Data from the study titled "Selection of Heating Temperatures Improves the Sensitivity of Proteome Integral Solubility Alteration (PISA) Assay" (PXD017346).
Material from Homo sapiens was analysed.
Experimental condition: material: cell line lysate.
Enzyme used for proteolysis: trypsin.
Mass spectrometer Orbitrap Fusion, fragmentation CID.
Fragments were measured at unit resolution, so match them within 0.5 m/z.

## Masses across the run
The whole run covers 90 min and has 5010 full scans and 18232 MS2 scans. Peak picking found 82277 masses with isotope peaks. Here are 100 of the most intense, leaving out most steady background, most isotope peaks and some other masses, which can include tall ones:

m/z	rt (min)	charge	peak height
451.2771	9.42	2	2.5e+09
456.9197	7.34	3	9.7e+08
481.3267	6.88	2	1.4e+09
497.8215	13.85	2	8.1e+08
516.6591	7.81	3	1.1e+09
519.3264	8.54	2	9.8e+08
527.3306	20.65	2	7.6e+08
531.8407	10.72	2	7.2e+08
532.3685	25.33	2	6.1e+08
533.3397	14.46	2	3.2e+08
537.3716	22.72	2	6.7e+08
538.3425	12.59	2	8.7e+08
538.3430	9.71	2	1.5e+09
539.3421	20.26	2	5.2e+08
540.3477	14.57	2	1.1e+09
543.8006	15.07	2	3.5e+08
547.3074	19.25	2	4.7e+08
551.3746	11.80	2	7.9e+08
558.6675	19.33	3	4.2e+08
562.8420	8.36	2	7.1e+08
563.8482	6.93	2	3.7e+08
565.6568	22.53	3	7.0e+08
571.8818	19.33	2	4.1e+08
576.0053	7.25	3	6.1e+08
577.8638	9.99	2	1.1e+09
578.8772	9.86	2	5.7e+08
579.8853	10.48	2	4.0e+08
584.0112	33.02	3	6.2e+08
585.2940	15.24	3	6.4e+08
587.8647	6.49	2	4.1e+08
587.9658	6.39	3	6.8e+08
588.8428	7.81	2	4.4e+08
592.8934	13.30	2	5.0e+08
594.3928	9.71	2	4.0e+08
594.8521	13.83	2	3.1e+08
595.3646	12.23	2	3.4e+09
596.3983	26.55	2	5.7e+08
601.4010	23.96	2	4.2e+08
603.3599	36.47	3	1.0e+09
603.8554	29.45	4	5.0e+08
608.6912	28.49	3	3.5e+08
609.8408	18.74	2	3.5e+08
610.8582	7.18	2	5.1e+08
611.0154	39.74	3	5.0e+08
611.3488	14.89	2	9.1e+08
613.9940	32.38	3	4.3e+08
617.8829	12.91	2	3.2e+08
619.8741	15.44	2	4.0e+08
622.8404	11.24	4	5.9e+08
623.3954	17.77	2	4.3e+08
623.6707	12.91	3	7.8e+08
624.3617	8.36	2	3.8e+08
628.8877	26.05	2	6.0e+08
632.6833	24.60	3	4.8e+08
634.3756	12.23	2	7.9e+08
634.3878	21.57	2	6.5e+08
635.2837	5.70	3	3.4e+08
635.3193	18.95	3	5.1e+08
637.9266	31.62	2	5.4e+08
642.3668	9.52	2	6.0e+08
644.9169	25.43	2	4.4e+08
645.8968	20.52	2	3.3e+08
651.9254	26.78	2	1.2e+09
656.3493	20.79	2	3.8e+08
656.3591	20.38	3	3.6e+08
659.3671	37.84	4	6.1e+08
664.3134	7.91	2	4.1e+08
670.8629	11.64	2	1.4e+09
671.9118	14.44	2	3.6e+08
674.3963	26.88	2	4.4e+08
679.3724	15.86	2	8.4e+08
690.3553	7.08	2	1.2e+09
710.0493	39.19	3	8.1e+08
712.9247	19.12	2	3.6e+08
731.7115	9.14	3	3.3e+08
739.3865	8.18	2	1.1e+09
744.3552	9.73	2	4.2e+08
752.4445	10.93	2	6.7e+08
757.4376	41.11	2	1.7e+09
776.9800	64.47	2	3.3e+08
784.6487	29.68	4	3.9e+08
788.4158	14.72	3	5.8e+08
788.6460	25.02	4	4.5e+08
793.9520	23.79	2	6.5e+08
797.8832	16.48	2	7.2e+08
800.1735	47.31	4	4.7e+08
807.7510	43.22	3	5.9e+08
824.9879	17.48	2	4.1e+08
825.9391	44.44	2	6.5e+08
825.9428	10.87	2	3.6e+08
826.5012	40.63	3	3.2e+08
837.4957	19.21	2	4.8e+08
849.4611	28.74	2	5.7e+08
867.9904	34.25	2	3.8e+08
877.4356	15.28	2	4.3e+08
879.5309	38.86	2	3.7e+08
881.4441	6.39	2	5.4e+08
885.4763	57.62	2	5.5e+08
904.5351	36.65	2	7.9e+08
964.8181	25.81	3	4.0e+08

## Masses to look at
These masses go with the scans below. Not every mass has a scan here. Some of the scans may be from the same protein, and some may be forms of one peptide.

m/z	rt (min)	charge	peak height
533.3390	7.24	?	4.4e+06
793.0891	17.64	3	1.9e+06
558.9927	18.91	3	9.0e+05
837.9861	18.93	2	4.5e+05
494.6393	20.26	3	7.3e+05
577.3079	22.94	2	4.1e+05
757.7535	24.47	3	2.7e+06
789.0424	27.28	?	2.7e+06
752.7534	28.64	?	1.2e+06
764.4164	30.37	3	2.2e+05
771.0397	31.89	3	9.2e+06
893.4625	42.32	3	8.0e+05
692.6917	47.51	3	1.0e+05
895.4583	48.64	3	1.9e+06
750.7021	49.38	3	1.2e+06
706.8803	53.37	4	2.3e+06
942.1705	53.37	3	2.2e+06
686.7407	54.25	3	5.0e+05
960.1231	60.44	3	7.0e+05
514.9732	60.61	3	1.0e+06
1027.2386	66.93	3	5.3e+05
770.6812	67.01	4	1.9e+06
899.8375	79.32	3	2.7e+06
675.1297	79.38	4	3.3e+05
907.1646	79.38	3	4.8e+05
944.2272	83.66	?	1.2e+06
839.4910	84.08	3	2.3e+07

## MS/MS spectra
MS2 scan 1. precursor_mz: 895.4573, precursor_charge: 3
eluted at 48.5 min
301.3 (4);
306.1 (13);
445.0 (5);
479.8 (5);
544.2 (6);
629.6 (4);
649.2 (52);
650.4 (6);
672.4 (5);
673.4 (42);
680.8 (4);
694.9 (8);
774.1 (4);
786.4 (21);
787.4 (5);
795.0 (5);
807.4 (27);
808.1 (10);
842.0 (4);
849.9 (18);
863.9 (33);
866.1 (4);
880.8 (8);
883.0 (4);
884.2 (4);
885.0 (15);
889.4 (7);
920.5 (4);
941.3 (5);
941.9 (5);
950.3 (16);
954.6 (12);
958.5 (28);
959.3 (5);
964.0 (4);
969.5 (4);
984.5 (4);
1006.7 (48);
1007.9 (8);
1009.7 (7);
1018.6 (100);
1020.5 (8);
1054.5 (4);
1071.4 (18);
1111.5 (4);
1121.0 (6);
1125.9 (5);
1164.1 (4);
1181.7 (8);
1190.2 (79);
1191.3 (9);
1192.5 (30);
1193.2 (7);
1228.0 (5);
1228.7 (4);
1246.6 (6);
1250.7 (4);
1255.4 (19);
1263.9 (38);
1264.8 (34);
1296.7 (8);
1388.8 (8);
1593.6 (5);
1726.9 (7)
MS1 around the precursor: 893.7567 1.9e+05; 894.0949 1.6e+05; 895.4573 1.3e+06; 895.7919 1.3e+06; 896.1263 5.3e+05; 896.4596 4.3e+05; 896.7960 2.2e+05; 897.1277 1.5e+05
Assignment: not identified

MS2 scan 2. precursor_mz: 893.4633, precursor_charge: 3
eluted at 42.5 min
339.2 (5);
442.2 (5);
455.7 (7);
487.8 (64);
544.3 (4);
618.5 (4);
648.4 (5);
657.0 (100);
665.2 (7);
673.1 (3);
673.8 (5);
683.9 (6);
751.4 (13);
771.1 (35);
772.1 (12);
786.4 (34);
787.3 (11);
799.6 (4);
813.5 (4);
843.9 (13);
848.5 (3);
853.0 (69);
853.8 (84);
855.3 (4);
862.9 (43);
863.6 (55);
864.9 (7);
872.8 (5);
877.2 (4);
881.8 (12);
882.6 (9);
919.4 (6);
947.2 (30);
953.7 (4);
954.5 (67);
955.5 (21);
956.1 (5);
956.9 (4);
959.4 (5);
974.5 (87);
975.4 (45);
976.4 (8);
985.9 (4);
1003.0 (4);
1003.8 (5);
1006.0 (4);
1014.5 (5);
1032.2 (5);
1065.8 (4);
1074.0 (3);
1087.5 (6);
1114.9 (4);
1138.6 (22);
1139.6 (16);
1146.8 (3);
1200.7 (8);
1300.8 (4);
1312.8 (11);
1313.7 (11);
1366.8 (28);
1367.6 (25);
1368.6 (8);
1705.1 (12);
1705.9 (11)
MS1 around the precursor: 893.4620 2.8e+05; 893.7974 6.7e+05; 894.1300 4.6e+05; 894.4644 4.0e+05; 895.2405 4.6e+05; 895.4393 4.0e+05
Assignment: (+229.16)-AGSVELPAPSPMPQLPPDTLEM(+15.99)R, 90%
Protein: Ribonuclease P protein subunit p25-like protein (RPP25L, Q8N5L8)
Fragment ions: y8^2 (487.8), b4 (544.3), b11^2 (618.5), y11^2 (657.0), b12^2 (683.9), y13^2 (771.1), b6 (786.4), b6 13C (787.3), b15-18^2 (843.9), b15^2 (853.0), y15^2 (862.9), y17^2 (947.2), b8 (954.5), b8 13C (955.5), y8 (974.5), y8 13C (975.4), y18^2 (1003.8), y9 (1087.5), b20^2 (1114.9), b10 (1138.6), b10 13C (1139.6), y11 (1312.8), y11 13C (1313.7), b12 (1366.8), b12 13C (1367.6), b15 (1705.1), b15 13C (1705.9)

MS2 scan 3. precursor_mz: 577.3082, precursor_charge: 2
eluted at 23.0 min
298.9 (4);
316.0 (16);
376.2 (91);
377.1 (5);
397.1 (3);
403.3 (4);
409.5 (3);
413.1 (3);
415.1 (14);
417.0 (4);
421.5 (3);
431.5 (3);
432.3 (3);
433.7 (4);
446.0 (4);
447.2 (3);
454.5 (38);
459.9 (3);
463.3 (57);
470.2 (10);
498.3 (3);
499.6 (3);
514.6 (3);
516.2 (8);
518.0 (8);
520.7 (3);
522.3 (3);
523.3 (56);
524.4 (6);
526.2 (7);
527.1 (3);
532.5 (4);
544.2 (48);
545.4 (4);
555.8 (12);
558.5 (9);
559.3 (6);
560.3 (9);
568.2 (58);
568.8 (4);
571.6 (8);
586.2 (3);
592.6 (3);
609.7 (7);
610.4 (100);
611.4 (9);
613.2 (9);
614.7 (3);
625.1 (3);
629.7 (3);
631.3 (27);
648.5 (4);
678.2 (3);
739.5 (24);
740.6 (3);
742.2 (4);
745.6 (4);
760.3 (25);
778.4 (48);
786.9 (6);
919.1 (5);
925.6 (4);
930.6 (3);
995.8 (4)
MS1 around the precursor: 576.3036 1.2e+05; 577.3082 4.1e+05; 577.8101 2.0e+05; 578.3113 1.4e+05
Assignment: LDWESFK(+229.16), 99%
Protein: Craniofacial development protein 1 (CFDP1, Q9UEE9)
Fragment ions: y1 (376.2), y1 13C (377.1), b3-18 (397.1), b3 (415.1), y5^2 (463.3), a4 (516.2), y2 (523.3), y2 13C (524.4), b4-18 (526.2), b4-18 13C (527.1), b4 (544.2), p-18^2 (568.2), y3 (610.4), y3 13C (611.4), b5-18 (613.2), b5 (631.3), y4 (739.5), y4 13C (740.6), b6-18 (760.3), b6 (778.4), y5 (925.6)

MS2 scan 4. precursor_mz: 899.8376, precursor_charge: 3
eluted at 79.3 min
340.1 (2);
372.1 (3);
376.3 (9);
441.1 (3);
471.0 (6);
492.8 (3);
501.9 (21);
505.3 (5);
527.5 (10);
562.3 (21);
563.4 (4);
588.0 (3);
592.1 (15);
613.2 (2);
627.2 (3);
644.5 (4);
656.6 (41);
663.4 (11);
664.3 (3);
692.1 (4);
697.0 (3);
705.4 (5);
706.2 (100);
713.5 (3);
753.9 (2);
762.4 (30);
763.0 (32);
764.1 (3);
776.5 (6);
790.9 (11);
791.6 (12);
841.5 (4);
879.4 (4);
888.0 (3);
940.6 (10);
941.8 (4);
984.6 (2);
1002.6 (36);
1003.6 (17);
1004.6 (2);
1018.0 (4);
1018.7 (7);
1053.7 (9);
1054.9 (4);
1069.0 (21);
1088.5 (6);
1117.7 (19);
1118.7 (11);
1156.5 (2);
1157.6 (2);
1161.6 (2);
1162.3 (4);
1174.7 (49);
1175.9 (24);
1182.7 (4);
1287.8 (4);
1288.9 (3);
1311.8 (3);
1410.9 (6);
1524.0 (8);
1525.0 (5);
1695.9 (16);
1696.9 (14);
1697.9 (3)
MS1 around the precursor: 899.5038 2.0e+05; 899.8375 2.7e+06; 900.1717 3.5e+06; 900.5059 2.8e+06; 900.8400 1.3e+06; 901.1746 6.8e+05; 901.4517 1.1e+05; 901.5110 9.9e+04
Assignment: (+229.16)-LQELQVLEEVLGDPELTGEK(+229.16), 99%
Protein: Connector enhancer of kinase suppressor of ras 1 (CNKSR1, Q969H4)
Fragment ions: y1 (376.3), y7^2 (501.9), y2 (505.3), b7^2 (527.5), y3 (562.3), y3 13C (563.4), y9^2 (588.0), b8^2 (592.1), y10^2 (644.5), b9^2 (656.6), y4 (663.4), y4 13C (664.3), b10-18^2 (697.0), b10^2 (706.2), b4 (713.5), b11^2 (762.4), y5 (776.5), b12^2 (790.9), b5 (841.5), b14-18^2 (888.0), b6 (940.6), y7 (1002.6), y7 13C (1003.6), b7 (1053.7), b7 13C (1054.9), b17^2 (1069.0), y8 (1117.7), y8 13C (1118.7), b19^2 (1161.6), y9 (1174.7), b8 (1182.7), y10 (1287.8), y10 13C (1288.9), b9 (1311.8), b10 (1410.9), b11 (1524.0), b11 13C (1525.0), b13 (1695.9), b13 13C (1696.9)

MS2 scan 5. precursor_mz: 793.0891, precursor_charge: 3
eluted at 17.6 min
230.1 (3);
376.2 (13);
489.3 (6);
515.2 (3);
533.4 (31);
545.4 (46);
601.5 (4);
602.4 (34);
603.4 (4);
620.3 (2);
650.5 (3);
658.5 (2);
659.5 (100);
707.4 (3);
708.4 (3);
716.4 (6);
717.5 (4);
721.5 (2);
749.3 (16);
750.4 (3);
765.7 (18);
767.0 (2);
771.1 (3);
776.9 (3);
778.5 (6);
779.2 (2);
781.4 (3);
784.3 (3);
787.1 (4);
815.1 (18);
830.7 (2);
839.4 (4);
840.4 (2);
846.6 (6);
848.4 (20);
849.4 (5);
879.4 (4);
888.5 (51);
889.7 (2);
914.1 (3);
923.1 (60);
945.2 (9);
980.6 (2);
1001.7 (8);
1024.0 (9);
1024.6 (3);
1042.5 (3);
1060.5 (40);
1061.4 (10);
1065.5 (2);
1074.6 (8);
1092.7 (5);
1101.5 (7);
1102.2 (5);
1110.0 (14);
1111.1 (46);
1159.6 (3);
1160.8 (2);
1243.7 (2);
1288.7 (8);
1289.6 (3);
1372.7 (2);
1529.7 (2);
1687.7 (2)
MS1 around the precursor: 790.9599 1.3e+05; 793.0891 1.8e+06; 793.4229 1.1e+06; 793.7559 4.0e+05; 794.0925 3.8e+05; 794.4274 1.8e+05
Assignment: (+229.16)-TSDSEVPDVESREDLIK(+229.16), 99%
Protein: Protein phosphatase 1 regulatory subunit 21 (PPP1R21, Q6ZMI0)
Fragment ions: y1 (376.2), y2 (489.3), b3-18 (515.2), b3 (533.4), y7^2 (545.4), y3 (602.4), y3 13C (603.4), b4 (620.3), y9-18^2 (650.5), y9^2 (659.5), b5 (749.3), b5 13C (750.4), y11^2 (765.7), y12^2 (815.1), y5 (846.6), b6 (848.4), b6 13C (849.4), b14^2 (888.5), y14-18^2 (914.1), y14^2 (923.1), b15^2 (945.2), y15^2 (980.6), b16^2 (1001.7), y16^2 (1024.0), b8-18 (1042.5), b8 (1060.5), b8 13C (1061.4), b9 (1159.6), b10 (1288.7), b10 13C (1289.6), y11 (1529.7)

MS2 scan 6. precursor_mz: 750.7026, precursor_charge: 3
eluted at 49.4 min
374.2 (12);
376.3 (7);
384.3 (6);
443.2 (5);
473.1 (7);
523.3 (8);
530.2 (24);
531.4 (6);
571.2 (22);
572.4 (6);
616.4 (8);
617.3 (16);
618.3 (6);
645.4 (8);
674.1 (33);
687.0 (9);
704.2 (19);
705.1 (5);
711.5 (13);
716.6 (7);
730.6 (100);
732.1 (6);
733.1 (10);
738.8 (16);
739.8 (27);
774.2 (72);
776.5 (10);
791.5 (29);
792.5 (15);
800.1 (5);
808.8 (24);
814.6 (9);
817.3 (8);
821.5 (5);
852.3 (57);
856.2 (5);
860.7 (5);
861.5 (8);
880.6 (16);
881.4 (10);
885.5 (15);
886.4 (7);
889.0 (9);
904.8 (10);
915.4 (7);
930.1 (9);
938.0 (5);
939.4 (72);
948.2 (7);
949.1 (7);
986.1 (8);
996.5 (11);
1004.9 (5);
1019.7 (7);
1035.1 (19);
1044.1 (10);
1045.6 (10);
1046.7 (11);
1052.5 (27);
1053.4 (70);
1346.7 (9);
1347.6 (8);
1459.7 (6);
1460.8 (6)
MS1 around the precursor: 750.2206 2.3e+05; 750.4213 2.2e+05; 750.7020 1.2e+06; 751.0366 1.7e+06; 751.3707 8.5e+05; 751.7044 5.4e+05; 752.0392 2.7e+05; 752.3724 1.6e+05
Assignment: (+229.16)-DLINEAC(+57.02)WDISSSGVNLQ, 99%
Protein: Proliferating cell nuclear antigen (PCNA, P12004)
Fragment ions: y3 (374.2), y4 (473.1), b7^2 (523.3), y5 (530.2), y5 13C (531.4), b3 (571.2), b3 13C (572.4), b8^2 (616.4), y6 (617.3), y6 13C (618.3), b9^2 (674.1), y7 (704.2), y7 13C (705.1), b10^2 (730.6), b11^2 (774.2), y8 (791.5), y8 13C (792.5), b5 (814.6), b12^2 (817.3), b13-18^2 (852.3), b14-18^2 (880.6), b6 (885.5), b15-18^2 (930.1), b15^2 (939.4), b7 (1045.6), b17^2 (1052.5), b9 (1346.7), b9 13C (1347.6), b10 (1459.7), b10 13C (1460.8)

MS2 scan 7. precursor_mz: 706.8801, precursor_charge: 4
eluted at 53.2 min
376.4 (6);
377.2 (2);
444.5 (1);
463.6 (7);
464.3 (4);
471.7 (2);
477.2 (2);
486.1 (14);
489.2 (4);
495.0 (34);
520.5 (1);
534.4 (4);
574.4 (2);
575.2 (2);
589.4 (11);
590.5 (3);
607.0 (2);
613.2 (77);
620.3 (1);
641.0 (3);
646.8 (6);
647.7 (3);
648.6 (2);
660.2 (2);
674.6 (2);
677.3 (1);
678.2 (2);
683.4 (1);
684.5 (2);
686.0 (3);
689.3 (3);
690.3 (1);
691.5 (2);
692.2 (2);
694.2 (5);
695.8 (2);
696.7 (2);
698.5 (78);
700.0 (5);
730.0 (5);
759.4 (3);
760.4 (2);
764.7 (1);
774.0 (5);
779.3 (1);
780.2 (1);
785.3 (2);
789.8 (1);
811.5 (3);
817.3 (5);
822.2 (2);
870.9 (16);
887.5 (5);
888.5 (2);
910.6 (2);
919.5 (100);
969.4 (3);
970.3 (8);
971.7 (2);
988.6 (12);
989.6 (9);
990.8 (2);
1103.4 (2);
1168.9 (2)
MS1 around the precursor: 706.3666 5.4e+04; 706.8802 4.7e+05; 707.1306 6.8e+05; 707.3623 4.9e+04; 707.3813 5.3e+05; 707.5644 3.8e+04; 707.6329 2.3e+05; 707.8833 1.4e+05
Assignment: (+229.16)-VFLLGQTPPEDNHPDLSDMLK(+229.16), 99%
Protein: N-acetyllactosaminide beta-1,3-N-acetylglucosaminyltransferase 2 (B3GNT2, Q9NY97)
Fragment ions: y1 (376.4), y1 13C (377.2), y2 (489.2), b7^2 (495.0), y8^2 (574.4), b3 (589.4), b3 13C (590.5), y14^3 (613.2), y10^2 (700.0), b5 (759.4), y13^2 (870.9), b6 (887.5), b6 13C (888.5), y15^2 (969.4), b7 (988.6), b7 13C (989.6)

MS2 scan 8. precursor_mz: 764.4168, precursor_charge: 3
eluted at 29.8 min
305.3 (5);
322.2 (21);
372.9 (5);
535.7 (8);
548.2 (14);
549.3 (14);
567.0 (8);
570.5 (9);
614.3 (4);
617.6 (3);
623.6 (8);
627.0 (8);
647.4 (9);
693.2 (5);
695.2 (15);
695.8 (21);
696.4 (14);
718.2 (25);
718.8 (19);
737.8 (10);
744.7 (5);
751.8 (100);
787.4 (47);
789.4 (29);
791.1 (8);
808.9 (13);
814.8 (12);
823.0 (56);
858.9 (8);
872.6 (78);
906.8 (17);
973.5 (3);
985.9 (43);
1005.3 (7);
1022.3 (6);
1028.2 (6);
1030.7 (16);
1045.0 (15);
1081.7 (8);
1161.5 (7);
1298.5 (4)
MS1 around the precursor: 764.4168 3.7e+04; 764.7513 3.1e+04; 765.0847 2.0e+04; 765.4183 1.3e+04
Assignment: (+229.16)-TRQEIFQEQLAAVPEFR, 99%
Protein: Coatomer subunit gamma-1 (COPG1, Q9Y678)
Fragment ions: y2-17 (305.3), y2 (322.2), b4^2 (372.9), y4 (548.2), b7^2 (567.0), y5 (647.4), b9^2 (695.8), y12^2 or y6 (718.2), b10^2 (751.8), b11^2 (787.4), y7 (789.4), b12^2 (823.0), b13^2 (872.6), b15^2 (985.9), y9 (1030.7)

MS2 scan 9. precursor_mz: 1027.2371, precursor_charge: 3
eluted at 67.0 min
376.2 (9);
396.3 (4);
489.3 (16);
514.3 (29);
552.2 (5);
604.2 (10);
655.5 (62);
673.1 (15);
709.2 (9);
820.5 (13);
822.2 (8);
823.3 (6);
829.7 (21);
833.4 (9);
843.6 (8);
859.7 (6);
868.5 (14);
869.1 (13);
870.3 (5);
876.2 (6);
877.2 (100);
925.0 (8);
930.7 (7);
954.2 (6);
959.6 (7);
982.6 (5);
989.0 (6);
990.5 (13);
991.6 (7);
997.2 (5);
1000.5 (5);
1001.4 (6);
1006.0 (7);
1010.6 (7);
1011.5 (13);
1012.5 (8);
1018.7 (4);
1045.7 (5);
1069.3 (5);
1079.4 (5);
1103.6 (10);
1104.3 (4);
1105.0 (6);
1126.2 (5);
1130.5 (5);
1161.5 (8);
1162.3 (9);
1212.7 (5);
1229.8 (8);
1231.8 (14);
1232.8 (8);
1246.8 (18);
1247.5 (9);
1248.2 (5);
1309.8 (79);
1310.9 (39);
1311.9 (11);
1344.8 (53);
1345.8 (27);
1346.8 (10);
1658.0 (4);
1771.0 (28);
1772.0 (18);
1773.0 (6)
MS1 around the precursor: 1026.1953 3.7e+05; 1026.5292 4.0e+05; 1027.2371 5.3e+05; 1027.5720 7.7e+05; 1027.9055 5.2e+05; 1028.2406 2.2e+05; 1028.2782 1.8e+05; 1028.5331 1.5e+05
Assignment: (+229.16)-EEELLFLQLPDTLPGQPPTQDIK(+229.16), 99%
Protein: DNA-directed RNA polymerase III subunit RPC4 (POLR3D, P05423)
Fragment ions: y1 (376.2), y2 (489.3), y7^2 (514.3), y10^2 (655.5), b9^2 (673.1), b12^2 (829.7), y5 (833.4), b5 (843.6), y14^2 (868.5), b13-18^2 (877.2), y15^2 (925.0), y6 (930.7), b15-18^2 (954.2), y16^2 (989.0), b6 (990.5), b6 13C (991.6), y7-17 (1010.6), y17^2 (1045.7), b7 (1103.6), y9 (1212.7), b20-18^2 (1229.8), b8 (1231.8), b8 13C (1232.8), y10 (1309.8), y10 13C (1310.9), b9 (1344.8), b9 13C (1345.8), b12 (1658.0), b13 (1771.0), b13 13C (1772.0)

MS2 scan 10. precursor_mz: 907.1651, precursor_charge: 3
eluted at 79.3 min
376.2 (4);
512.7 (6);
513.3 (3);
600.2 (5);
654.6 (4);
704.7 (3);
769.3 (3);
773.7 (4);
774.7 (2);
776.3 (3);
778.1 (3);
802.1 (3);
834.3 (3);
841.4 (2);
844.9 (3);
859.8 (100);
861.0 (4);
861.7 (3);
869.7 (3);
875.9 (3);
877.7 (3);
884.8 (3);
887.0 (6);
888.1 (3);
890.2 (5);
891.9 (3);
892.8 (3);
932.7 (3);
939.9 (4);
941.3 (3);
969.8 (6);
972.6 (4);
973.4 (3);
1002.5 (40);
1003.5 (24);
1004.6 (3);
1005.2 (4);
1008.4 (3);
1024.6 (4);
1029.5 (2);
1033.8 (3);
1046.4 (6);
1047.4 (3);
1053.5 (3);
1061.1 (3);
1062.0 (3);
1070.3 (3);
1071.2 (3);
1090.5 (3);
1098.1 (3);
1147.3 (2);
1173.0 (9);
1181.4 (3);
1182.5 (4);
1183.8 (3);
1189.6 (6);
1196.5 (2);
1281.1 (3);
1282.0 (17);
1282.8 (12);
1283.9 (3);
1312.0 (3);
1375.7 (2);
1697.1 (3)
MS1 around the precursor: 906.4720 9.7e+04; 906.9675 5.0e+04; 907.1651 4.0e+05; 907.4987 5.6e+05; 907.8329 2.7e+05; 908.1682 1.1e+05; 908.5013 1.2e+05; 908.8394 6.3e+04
Against scan 4, this peptide measures about 21.98 Da heavier. Recurring here: that scan's b5, b7, b8, y1, y5 and y7. Moved by the same mass, divided by the ion's charge: scan 4's b19^2 to 1173.0, y9 to 1196.5.
Assignment: (+229.16)-LQELQVLEEVLGDPELTGEK(+229.16) with a sodium ion in place of a proton (+21.982 Da); the site is not settled, 90%
Protein: Connector enhancer of kinase suppressor of ras 1 (CNKSR1, Q969H4)
Fragment ions: y1 (376.2), b3 (600.2), y12^2 (769.3), y5 (776.3), b5 (841.4), b13^2 (859.8), y15^2 (939.9), b15^2 (972.6), y7 (1002.5), y7 13C (1003.5), b7 (1053.5), b19^2 (1173.0), b8 (1182.5), y9 (1196.5)

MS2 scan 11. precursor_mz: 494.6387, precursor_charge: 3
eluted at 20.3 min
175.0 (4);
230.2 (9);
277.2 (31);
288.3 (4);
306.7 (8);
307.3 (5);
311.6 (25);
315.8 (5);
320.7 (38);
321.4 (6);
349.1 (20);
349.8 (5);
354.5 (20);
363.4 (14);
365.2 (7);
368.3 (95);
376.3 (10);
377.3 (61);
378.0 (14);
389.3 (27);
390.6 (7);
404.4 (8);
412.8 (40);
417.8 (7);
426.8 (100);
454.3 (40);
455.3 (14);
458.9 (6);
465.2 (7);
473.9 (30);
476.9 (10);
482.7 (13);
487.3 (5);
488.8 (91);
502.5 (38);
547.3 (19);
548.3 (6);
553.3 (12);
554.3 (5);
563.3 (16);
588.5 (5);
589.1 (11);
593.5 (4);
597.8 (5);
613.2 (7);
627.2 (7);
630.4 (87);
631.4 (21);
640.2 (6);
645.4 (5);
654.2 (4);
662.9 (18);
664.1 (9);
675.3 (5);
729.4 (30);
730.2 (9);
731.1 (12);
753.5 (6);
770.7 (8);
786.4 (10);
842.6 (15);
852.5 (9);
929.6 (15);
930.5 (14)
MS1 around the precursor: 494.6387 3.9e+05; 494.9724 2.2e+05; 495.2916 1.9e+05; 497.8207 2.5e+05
Assignment: (+229.16)-SHVSLVQLTLR, 99%
Protein: Proliferating cell nuclear antigen (PCNA, P12004)
Fragment ions: y1 (175.0), b3^2 (277.2), y2 (288.3), y5-18^2 (306.7), y5^2 (315.8), b4^2 (320.7), y6^2 (365.2), b5-18^2 (368.3), b5^2 (377.3), y3 (389.3), b6-18^2 (417.8), b6^2 (426.8), b2 (454.3), b2 13C (455.3), p-18^3 (488.8), y4 (502.5), b8^2 (547.3), b3 (553.3), b3 13C (554.3), b9^2 (597.8), y5 (630.4), y5 13C (631.4), b4 (640.2), b10-18^2 (645.4), y6 (729.4), b5 (753.5), y7 (842.6), b6 (852.5), y8 (929.6)

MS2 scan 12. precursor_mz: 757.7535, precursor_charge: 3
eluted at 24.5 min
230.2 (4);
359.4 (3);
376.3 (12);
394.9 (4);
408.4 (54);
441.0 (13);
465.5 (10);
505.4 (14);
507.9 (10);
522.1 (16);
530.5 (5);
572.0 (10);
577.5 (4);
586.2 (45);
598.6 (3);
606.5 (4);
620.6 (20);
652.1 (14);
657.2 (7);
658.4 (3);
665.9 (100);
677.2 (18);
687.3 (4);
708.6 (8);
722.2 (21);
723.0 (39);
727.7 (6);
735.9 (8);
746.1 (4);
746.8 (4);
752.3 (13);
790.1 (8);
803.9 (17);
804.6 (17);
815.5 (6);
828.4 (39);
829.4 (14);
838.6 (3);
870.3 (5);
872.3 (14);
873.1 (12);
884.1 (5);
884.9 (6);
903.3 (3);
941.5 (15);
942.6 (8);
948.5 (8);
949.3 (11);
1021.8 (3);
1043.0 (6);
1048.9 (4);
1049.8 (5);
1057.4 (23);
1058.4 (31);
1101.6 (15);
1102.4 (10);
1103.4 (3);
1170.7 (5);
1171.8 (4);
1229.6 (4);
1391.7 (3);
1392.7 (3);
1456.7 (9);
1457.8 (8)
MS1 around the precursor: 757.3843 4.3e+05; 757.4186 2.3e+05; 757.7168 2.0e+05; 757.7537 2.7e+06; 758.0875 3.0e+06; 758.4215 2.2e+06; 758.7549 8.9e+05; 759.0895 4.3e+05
Assignment: (+229.16)-K(+229.16)LDNLQC(+57.02)LYC(+57.02)EK(+229.16), 99%
Protein: Zinc finger protein 277 (ZNF277, Q9NRM2)
Fragment ions: y1 (376.3), b3^2 (408.4), b4^2 (465.5), y2 (505.4), b5^2 (522.1), b6^2 (586.2), b7^2 (665.9), b8^2 (722.2), b9^2 (803.9), b3 (815.5), y4 (828.4), y4 13C (829.4), b10^2 (884.1), y5 (941.5), y5 13C (942.6), b11^2 (948.5), y6 (1101.6), y6 13C (1102.4), b6 (1170.7), b6 13C (1171.8), y7 (1229.6), y9 (1456.7), y9 13C (1457.8)

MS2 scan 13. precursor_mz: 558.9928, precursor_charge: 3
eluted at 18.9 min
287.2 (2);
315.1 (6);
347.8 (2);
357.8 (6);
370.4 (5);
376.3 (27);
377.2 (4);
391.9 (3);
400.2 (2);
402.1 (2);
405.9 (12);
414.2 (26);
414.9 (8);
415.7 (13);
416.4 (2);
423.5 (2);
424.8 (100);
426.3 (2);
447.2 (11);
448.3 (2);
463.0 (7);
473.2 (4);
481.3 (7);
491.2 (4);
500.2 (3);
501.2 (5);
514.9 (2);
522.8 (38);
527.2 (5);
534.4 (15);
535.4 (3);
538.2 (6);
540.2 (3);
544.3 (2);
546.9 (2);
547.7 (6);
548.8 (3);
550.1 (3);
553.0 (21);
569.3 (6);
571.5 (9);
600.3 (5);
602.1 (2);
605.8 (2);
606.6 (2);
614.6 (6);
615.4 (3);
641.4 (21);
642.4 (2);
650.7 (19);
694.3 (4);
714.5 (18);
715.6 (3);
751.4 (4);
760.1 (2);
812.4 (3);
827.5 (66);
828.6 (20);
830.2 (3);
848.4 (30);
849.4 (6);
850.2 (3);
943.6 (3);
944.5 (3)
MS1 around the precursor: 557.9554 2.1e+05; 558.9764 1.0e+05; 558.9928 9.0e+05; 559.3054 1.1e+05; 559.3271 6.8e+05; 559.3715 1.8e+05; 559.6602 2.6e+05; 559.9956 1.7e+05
Assignment: (+229.16)-SAIVNLPGC(+57.02)SAK(+229.16), 99%
Protein: Coatomer subunit gamma-1 (COPG1, Q9Y678)
Fragment ions: y1 (376.3), y1 13C (377.2), b6^2 (414.2), y6-18^2 (415.7), y6^2 (424.8), y2 (447.2), y2 13C (448.3), y7^2 (481.3), y3 (534.4), y3 13C (535.4), p-18^3 (553.0), b9^2 (571.5), b4 (600.3), b11-18^2 (641.4), b11^2 (650.7), y4 (694.3), b5 (714.5), b5 13C (715.6), y5 (751.4), b6 (827.5), b6 13C (828.6), y6 (848.4), y6 13C (849.4)

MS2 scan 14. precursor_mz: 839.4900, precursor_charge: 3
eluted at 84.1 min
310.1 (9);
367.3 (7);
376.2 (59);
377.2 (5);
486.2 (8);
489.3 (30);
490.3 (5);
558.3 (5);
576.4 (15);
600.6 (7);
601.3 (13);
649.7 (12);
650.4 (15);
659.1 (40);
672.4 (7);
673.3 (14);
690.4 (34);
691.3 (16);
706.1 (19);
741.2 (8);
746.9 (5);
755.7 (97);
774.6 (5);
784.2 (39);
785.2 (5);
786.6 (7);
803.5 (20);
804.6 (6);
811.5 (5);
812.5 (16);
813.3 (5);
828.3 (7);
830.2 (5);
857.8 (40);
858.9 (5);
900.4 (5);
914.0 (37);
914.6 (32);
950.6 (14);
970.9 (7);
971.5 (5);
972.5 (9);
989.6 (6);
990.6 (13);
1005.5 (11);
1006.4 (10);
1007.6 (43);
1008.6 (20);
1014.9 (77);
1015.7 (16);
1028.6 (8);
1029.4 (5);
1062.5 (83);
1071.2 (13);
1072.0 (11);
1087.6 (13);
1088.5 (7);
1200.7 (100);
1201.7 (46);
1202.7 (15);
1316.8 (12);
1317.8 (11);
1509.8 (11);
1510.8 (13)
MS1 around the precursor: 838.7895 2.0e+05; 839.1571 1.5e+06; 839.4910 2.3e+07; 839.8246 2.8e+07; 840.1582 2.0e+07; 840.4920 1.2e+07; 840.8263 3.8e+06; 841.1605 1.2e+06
Assignment: (+229.16)-QLDLLC(+57.02)DIPLVGFINSLK(+229.16), 99%
Protein: U3 small nucleolar RNA-interacting protein 2 (RRP9, O43818)
Fragment ions: y1 (376.2), y1 13C (377.2), y2 (489.3), y2 13C (490.3), y3 (576.4), y9-18^2 or b8^2 (601.3), b9^2 or y10-18^2 (649.7), y10^2 (659.1), y4-18 (672.4), y4-17 (673.3), y4 (690.4), y4 13C (691.3), b10^2 (706.1), b11^2 (755.7), b12^2 (784.2), y5-17 (786.6), y5 (803.5), y5 13C (804.6), b5 (812.5), b5 13C (813.3), b13^2 (857.8), y14-18^2 (900.4), b14^2 (914.0), y6 (950.6), b15^2 (971.5), b6 (972.5), y7-18 (989.6), y7-17 (990.6), b16-18^2 (1005.5), y7 (1007.6), y7 13C (1008.6), b16^2 (1014.9), b17^2 or y17-18^2 (1071.2), b7 (1087.6), b7 13C (1088.5), b8 (1200.7), b8 13C (1201.7), y10 (1316.8), y10 13C (1317.8), b11 (1509.8), b11 13C (1510.8)

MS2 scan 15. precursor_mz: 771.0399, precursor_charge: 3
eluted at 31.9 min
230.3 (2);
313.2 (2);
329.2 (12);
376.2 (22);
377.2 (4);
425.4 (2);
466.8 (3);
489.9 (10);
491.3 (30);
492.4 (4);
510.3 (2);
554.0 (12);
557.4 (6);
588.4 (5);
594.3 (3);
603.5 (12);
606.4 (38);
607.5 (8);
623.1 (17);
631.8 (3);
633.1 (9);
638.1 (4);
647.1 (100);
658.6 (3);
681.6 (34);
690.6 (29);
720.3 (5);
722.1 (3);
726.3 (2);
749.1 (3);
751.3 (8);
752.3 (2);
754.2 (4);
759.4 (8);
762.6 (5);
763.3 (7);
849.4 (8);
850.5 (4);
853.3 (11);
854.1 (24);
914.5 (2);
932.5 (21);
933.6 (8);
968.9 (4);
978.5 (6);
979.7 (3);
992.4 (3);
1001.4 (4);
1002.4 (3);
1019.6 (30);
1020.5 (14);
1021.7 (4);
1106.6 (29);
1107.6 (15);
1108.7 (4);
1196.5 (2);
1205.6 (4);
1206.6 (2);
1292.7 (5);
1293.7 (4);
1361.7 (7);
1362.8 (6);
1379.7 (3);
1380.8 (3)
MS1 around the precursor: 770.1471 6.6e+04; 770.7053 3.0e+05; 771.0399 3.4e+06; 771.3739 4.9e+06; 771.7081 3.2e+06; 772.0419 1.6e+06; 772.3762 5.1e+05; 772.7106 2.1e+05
Assignment: (+229.16)-VPMYEEQWSYYDDK(+229.16), 99%
Protein: Tight junction protein 1 (TJP1, Q07157)
Fragment ions: b1 (329.2), y1 (376.2), y1 13C (377.2), y5^2 (466.8), b6^2 (489.9), y2 (491.3), y2 13C (492.4), y6^2 (510.3), b7^2 (554.0), b3 (557.4), y3-18 (588.4), y7-18^2 (594.3), y7^2 (603.5), y3 (606.4), y3 13C (607.5), b8^2 (647.1), b9-18^2 (681.6), b9^2 (690.6), b4 (720.3), y4-18 (751.3), y4-18 13C (752.3), b5 (849.4), b5 13C (850.5), b11^2 (853.3), y5-18 (914.5), y5 (932.5), y5 13C (933.6), b6 (978.5), b6 13C (979.7), y6 (1019.6), y6 13C (1020.5), b7 (1106.6), b7 13C (1107.6), y7 (1205.6), y7 13C (1206.6), b8 (1292.7), b8 13C (1293.7), b9-18 (1361.7), b9-18 13C (1362.8), b9 (1379.7), b9 13C (1380.8)

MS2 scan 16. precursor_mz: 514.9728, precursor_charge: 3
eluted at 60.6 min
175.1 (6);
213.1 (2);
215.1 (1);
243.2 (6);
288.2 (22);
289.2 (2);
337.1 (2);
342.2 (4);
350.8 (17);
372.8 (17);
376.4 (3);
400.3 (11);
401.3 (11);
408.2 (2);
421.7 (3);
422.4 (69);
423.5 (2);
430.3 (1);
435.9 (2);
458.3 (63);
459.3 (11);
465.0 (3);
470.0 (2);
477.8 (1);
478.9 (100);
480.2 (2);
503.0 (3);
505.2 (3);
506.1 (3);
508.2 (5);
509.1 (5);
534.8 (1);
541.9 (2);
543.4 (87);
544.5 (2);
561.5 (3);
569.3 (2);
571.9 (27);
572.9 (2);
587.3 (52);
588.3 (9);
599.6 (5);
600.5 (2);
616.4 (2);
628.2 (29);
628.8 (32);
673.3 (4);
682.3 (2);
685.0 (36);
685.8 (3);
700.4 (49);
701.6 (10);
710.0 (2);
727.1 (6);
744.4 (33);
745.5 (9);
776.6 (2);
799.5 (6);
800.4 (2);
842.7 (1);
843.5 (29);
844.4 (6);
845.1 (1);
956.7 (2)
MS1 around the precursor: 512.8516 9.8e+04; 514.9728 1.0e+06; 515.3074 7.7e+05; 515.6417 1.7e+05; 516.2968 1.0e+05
Assignment: (+229.16)-SGELGAVIEGLLR, 99%
Protein: Intercellular adhesion molecule 5 (ICAM5, Q9UMF0)
Fragment ions: y1 (175.1), y2 (288.2), y6^2 (350.8), b6^2 (372.8), y7^2 (400.3), y3 (401.3), b7^2 (422.4), y4 (458.3), y4 13C (459.3), b8^2 (478.9), b9^2 (543.4), b10^2 (571.9), y5 (587.3), b4 (616.4), b11^2 (628.8), b5 (673.3), b12^2 (685.0), y6 (700.4), y6 13C (701.6), b6 (744.4), b6 13C (745.5), y7 (799.5), y7 13C (800.4), b7 (843.5), b7 13C (844.4)

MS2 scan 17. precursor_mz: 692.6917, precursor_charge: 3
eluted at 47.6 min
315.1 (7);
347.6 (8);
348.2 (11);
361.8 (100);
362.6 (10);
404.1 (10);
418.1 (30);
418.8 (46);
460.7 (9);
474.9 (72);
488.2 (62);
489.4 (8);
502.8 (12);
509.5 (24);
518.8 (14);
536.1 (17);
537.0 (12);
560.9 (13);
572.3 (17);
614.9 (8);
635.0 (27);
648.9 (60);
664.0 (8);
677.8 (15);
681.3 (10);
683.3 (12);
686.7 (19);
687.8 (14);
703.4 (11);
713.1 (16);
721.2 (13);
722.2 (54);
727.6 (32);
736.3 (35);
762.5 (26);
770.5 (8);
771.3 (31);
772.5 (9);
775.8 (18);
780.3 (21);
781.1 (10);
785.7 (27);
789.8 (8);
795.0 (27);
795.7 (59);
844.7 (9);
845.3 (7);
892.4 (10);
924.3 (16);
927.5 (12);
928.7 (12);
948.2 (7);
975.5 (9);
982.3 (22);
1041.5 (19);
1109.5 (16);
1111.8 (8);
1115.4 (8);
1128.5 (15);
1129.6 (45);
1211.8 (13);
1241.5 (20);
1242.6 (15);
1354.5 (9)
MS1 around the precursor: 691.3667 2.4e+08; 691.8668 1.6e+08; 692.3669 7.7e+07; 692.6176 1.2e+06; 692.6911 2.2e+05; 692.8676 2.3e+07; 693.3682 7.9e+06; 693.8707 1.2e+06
Assignment: (+229.16)-EEPHLLSNFEDFLTR, 99%
Protein: EF-hand calcium-binding domain-containing protein 4B (CRACR2A, Q9BSW2)
Fragment ions: b4^2 (361.8), b5^2 (418.1), b6^2 (474.9), b2 (488.2), b2 13C (489.4), b7^2 (518.8), y4 (536.1), b9^2 (648.9), y11^2 (677.8), p-18^3 (686.7), b4 (722.2), b11^2 (771.3), y6 (780.3), y13^2 (795.0), y7 (927.5), y8 (1041.5), y9 (1128.5), y10 (1241.5), y10 13C (1242.6), y11 (1354.5)

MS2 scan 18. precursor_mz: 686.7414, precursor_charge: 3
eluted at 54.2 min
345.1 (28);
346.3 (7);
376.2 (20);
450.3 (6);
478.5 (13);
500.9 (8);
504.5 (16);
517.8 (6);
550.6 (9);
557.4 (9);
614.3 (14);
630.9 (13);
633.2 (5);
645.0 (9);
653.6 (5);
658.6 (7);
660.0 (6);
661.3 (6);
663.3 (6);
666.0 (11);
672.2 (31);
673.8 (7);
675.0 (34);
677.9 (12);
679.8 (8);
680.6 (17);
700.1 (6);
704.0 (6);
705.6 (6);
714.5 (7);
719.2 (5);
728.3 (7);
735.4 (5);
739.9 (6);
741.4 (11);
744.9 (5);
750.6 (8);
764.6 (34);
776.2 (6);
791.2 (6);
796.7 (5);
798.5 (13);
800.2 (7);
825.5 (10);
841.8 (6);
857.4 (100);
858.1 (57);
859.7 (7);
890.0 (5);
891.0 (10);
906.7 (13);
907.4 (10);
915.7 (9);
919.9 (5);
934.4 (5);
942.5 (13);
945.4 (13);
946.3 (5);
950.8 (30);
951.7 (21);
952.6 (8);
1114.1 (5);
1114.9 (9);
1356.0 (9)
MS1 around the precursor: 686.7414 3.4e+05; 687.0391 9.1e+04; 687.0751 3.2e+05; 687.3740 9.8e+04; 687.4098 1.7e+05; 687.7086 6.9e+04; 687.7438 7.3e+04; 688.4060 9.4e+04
Assignment: (+229.16)-GFLRPVTIFGPIADVAR, 99%
Protein: Tight junction protein 1 (TJP1, Q07157)
Fragment ions: y3 (345.1), b6^2 (450.3), b7^2 (500.9), b8^2 (557.4), b9^2 (630.9), y7 (741.4), b12^2 (764.6), y8 (798.5), b13^2 (800.2), b14^2 (857.4), b15^2 (906.7), b16^2 (942.5), y9 (945.4), y9 13C (946.3), y13 (1356.0)

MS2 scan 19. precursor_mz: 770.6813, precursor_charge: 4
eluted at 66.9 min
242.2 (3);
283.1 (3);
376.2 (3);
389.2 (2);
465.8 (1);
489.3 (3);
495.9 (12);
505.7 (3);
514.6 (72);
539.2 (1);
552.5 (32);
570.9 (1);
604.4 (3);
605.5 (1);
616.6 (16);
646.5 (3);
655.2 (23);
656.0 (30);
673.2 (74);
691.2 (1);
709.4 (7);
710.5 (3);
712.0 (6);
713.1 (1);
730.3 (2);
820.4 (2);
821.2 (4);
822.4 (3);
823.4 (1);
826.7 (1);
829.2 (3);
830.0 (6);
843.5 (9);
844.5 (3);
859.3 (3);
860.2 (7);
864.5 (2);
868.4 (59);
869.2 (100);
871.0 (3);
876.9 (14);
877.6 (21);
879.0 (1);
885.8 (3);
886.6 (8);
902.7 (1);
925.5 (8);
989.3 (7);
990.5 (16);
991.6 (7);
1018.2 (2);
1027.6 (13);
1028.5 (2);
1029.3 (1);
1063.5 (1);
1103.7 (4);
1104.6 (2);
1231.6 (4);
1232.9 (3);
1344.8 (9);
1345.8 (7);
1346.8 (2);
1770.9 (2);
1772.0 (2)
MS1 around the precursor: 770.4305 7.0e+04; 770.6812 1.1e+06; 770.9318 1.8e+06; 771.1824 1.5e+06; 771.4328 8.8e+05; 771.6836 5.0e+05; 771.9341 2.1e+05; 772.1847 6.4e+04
Same neutral mass as scan 9, at another charge and at about the same time. Shared peaks include that scan's b9^2, b13, y1, y2, y7^2, y10^2, y14^2 and y16^2.
Assignment: (+229.16)-EEELLFLQLPDTLPGQPPTQDIK(+229.16), 99%
Protein: DNA-directed RNA polymerase III subunit RPC4 (POLR3D, P05423)
Fragment ions: y1 (376.2), y2 (489.3), b6^2 (495.9), y7^2 (514.6), b7^2 (552.5), y3 (604.4), b8^2 (616.6), y10^2 (655.2), b9^2 (673.2), y11^2 (712.0), b4 (730.3), b5 (843.5), b5 13C (844.5), y14^2 (868.4), b13-18^2 (876.9), y15^2 or b14-18^2 (925.5), y16^2 (989.3), b6 (990.5), b6 13C (991.6), b16-18^2 (1018.2), y7 (1027.6), y7 13C (1028.5), b7 (1103.7), b7 13C (1104.6), b8 (1231.6), b9 (1344.8), b9 13C (1345.8), b13 (1770.9), b13 13C (1772.0)

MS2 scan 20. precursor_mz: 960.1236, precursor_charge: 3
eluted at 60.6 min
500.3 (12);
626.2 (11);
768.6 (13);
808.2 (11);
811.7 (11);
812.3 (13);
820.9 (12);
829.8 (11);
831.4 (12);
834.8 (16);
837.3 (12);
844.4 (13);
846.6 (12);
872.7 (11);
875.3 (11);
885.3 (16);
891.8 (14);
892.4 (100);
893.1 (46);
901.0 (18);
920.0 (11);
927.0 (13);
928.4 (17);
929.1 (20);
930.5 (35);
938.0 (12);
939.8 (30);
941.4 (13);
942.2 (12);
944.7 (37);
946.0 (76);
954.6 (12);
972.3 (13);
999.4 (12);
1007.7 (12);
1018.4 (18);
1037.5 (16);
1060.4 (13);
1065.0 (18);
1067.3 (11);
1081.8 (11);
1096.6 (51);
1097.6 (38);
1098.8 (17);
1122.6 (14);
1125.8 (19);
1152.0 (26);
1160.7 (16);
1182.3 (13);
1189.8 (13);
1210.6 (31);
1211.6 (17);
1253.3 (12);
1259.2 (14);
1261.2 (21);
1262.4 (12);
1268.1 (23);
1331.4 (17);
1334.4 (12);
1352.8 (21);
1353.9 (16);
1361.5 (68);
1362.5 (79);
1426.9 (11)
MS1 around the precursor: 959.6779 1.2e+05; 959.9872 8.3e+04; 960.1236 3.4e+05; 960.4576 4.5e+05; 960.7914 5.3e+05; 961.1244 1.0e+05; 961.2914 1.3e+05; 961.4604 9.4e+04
Assignment: unknown

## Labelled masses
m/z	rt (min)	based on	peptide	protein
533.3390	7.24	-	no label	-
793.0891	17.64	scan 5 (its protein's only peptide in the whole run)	(+229.16)-TSDSEVPDVESREDLIK(+229.16)	PPP1R21 (rests on one peptide)
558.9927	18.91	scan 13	(+229.16)-SAIVNLPGC(+57.02)SAK(+229.16)	COPG1
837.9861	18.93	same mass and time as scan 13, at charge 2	(+229.16)-SAIVNLPGC(+57.02)SAK(+229.16)	COPG1
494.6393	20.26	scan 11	(+229.16)-SHVSLVQLTLR	PCNA
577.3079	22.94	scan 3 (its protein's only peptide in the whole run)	LDWESFK(+229.16)	CFDP1 (rests on one peptide)
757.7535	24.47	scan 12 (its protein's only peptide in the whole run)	(+229.16)-K(+229.16)LDNLQC(+57.02)LYC(+57.02)EK(+229.16)	ZNF277 (rests on one peptide)
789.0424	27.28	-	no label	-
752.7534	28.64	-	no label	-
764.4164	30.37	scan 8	(+229.16)-TRQEIFQEQLAAVPEFR	COPG1
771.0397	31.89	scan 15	(+229.16)-VPMYEEQWSYYDDK(+229.16)	TJP1
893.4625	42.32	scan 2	(+229.16)-AGSVELPAPSPMPQLPPDTLEM(+15.99)R	RPP25L
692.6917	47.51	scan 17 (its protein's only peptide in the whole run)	(+229.16)-EEPHLLSNFEDFLTR	CRACR2A (rests on one peptide)
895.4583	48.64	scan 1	no label	-
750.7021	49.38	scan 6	(+229.16)-DLINEAC(+57.02)WDISSSGVNLQ	PCNA
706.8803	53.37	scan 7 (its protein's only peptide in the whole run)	(+229.16)-VFLLGQTPPEDNHPDLSDMLK(+229.16)	B3GNT2 (rests on one peptide)
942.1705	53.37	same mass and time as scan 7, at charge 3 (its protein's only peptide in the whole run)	(+229.16)-VFLLGQTPPEDNHPDLSDMLK(+229.16)	B3GNT2 (rests on one peptide)
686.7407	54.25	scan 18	(+229.16)-GFLRPVTIFGPIADVAR	TJP1
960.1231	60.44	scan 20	no label	-
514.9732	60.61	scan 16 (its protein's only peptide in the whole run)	(+229.16)-SGELGAVIEGLLR	ICAM5 (rests on one peptide)
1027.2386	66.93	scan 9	(+229.16)-EEELLFLQLPDTLPGQPPTQDIK(+229.16)	POLR3D
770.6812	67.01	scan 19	(+229.16)-EEELLFLQLPDTLPGQPPTQDIK(+229.16)	POLR3D
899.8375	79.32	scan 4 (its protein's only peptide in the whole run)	(+229.16)-LQELQVLEEVLGDPELTGEK(+229.16)	CNKSR1 (rests on one peptide)
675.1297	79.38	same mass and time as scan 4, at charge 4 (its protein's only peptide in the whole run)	(+229.16)-LQELQVLEEVLGDPELTGEK(+229.16)	CNKSR1 (rests on one peptide)
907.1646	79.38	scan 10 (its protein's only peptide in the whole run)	(+229.16)-LQELQVLEEVLGDPELTGEK(+229.16) with a sodium ion in place of a proton (+21.982 Da) (unlocalised)	CNKSR1 (rests on one peptide)
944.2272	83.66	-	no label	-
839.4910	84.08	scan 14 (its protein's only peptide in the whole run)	(+229.16)-QLDLLC(+57.02)DIPLVGFINSLK(+229.16)	RRP9 (rests on one peptide)

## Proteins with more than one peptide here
- Scans 6 and 11: 2 peptides of Proliferating cell nuclear antigen (PCNA, P12004). These scans cover residues 21-38 and 43-53 of its 261 residues.
- Scans 8 and 13: 2 peptides of Coatomer subunit gamma-1 (COPG1, Q9Y678). These scans cover residues 272-283 and 608-624 of its 874 residues.
- Scans 15 and 18: 2 peptides of Tight junction protein 1 (TJP1, Q07157). These scans cover residues 642-658 and 1084-1097 of its 1748 residues.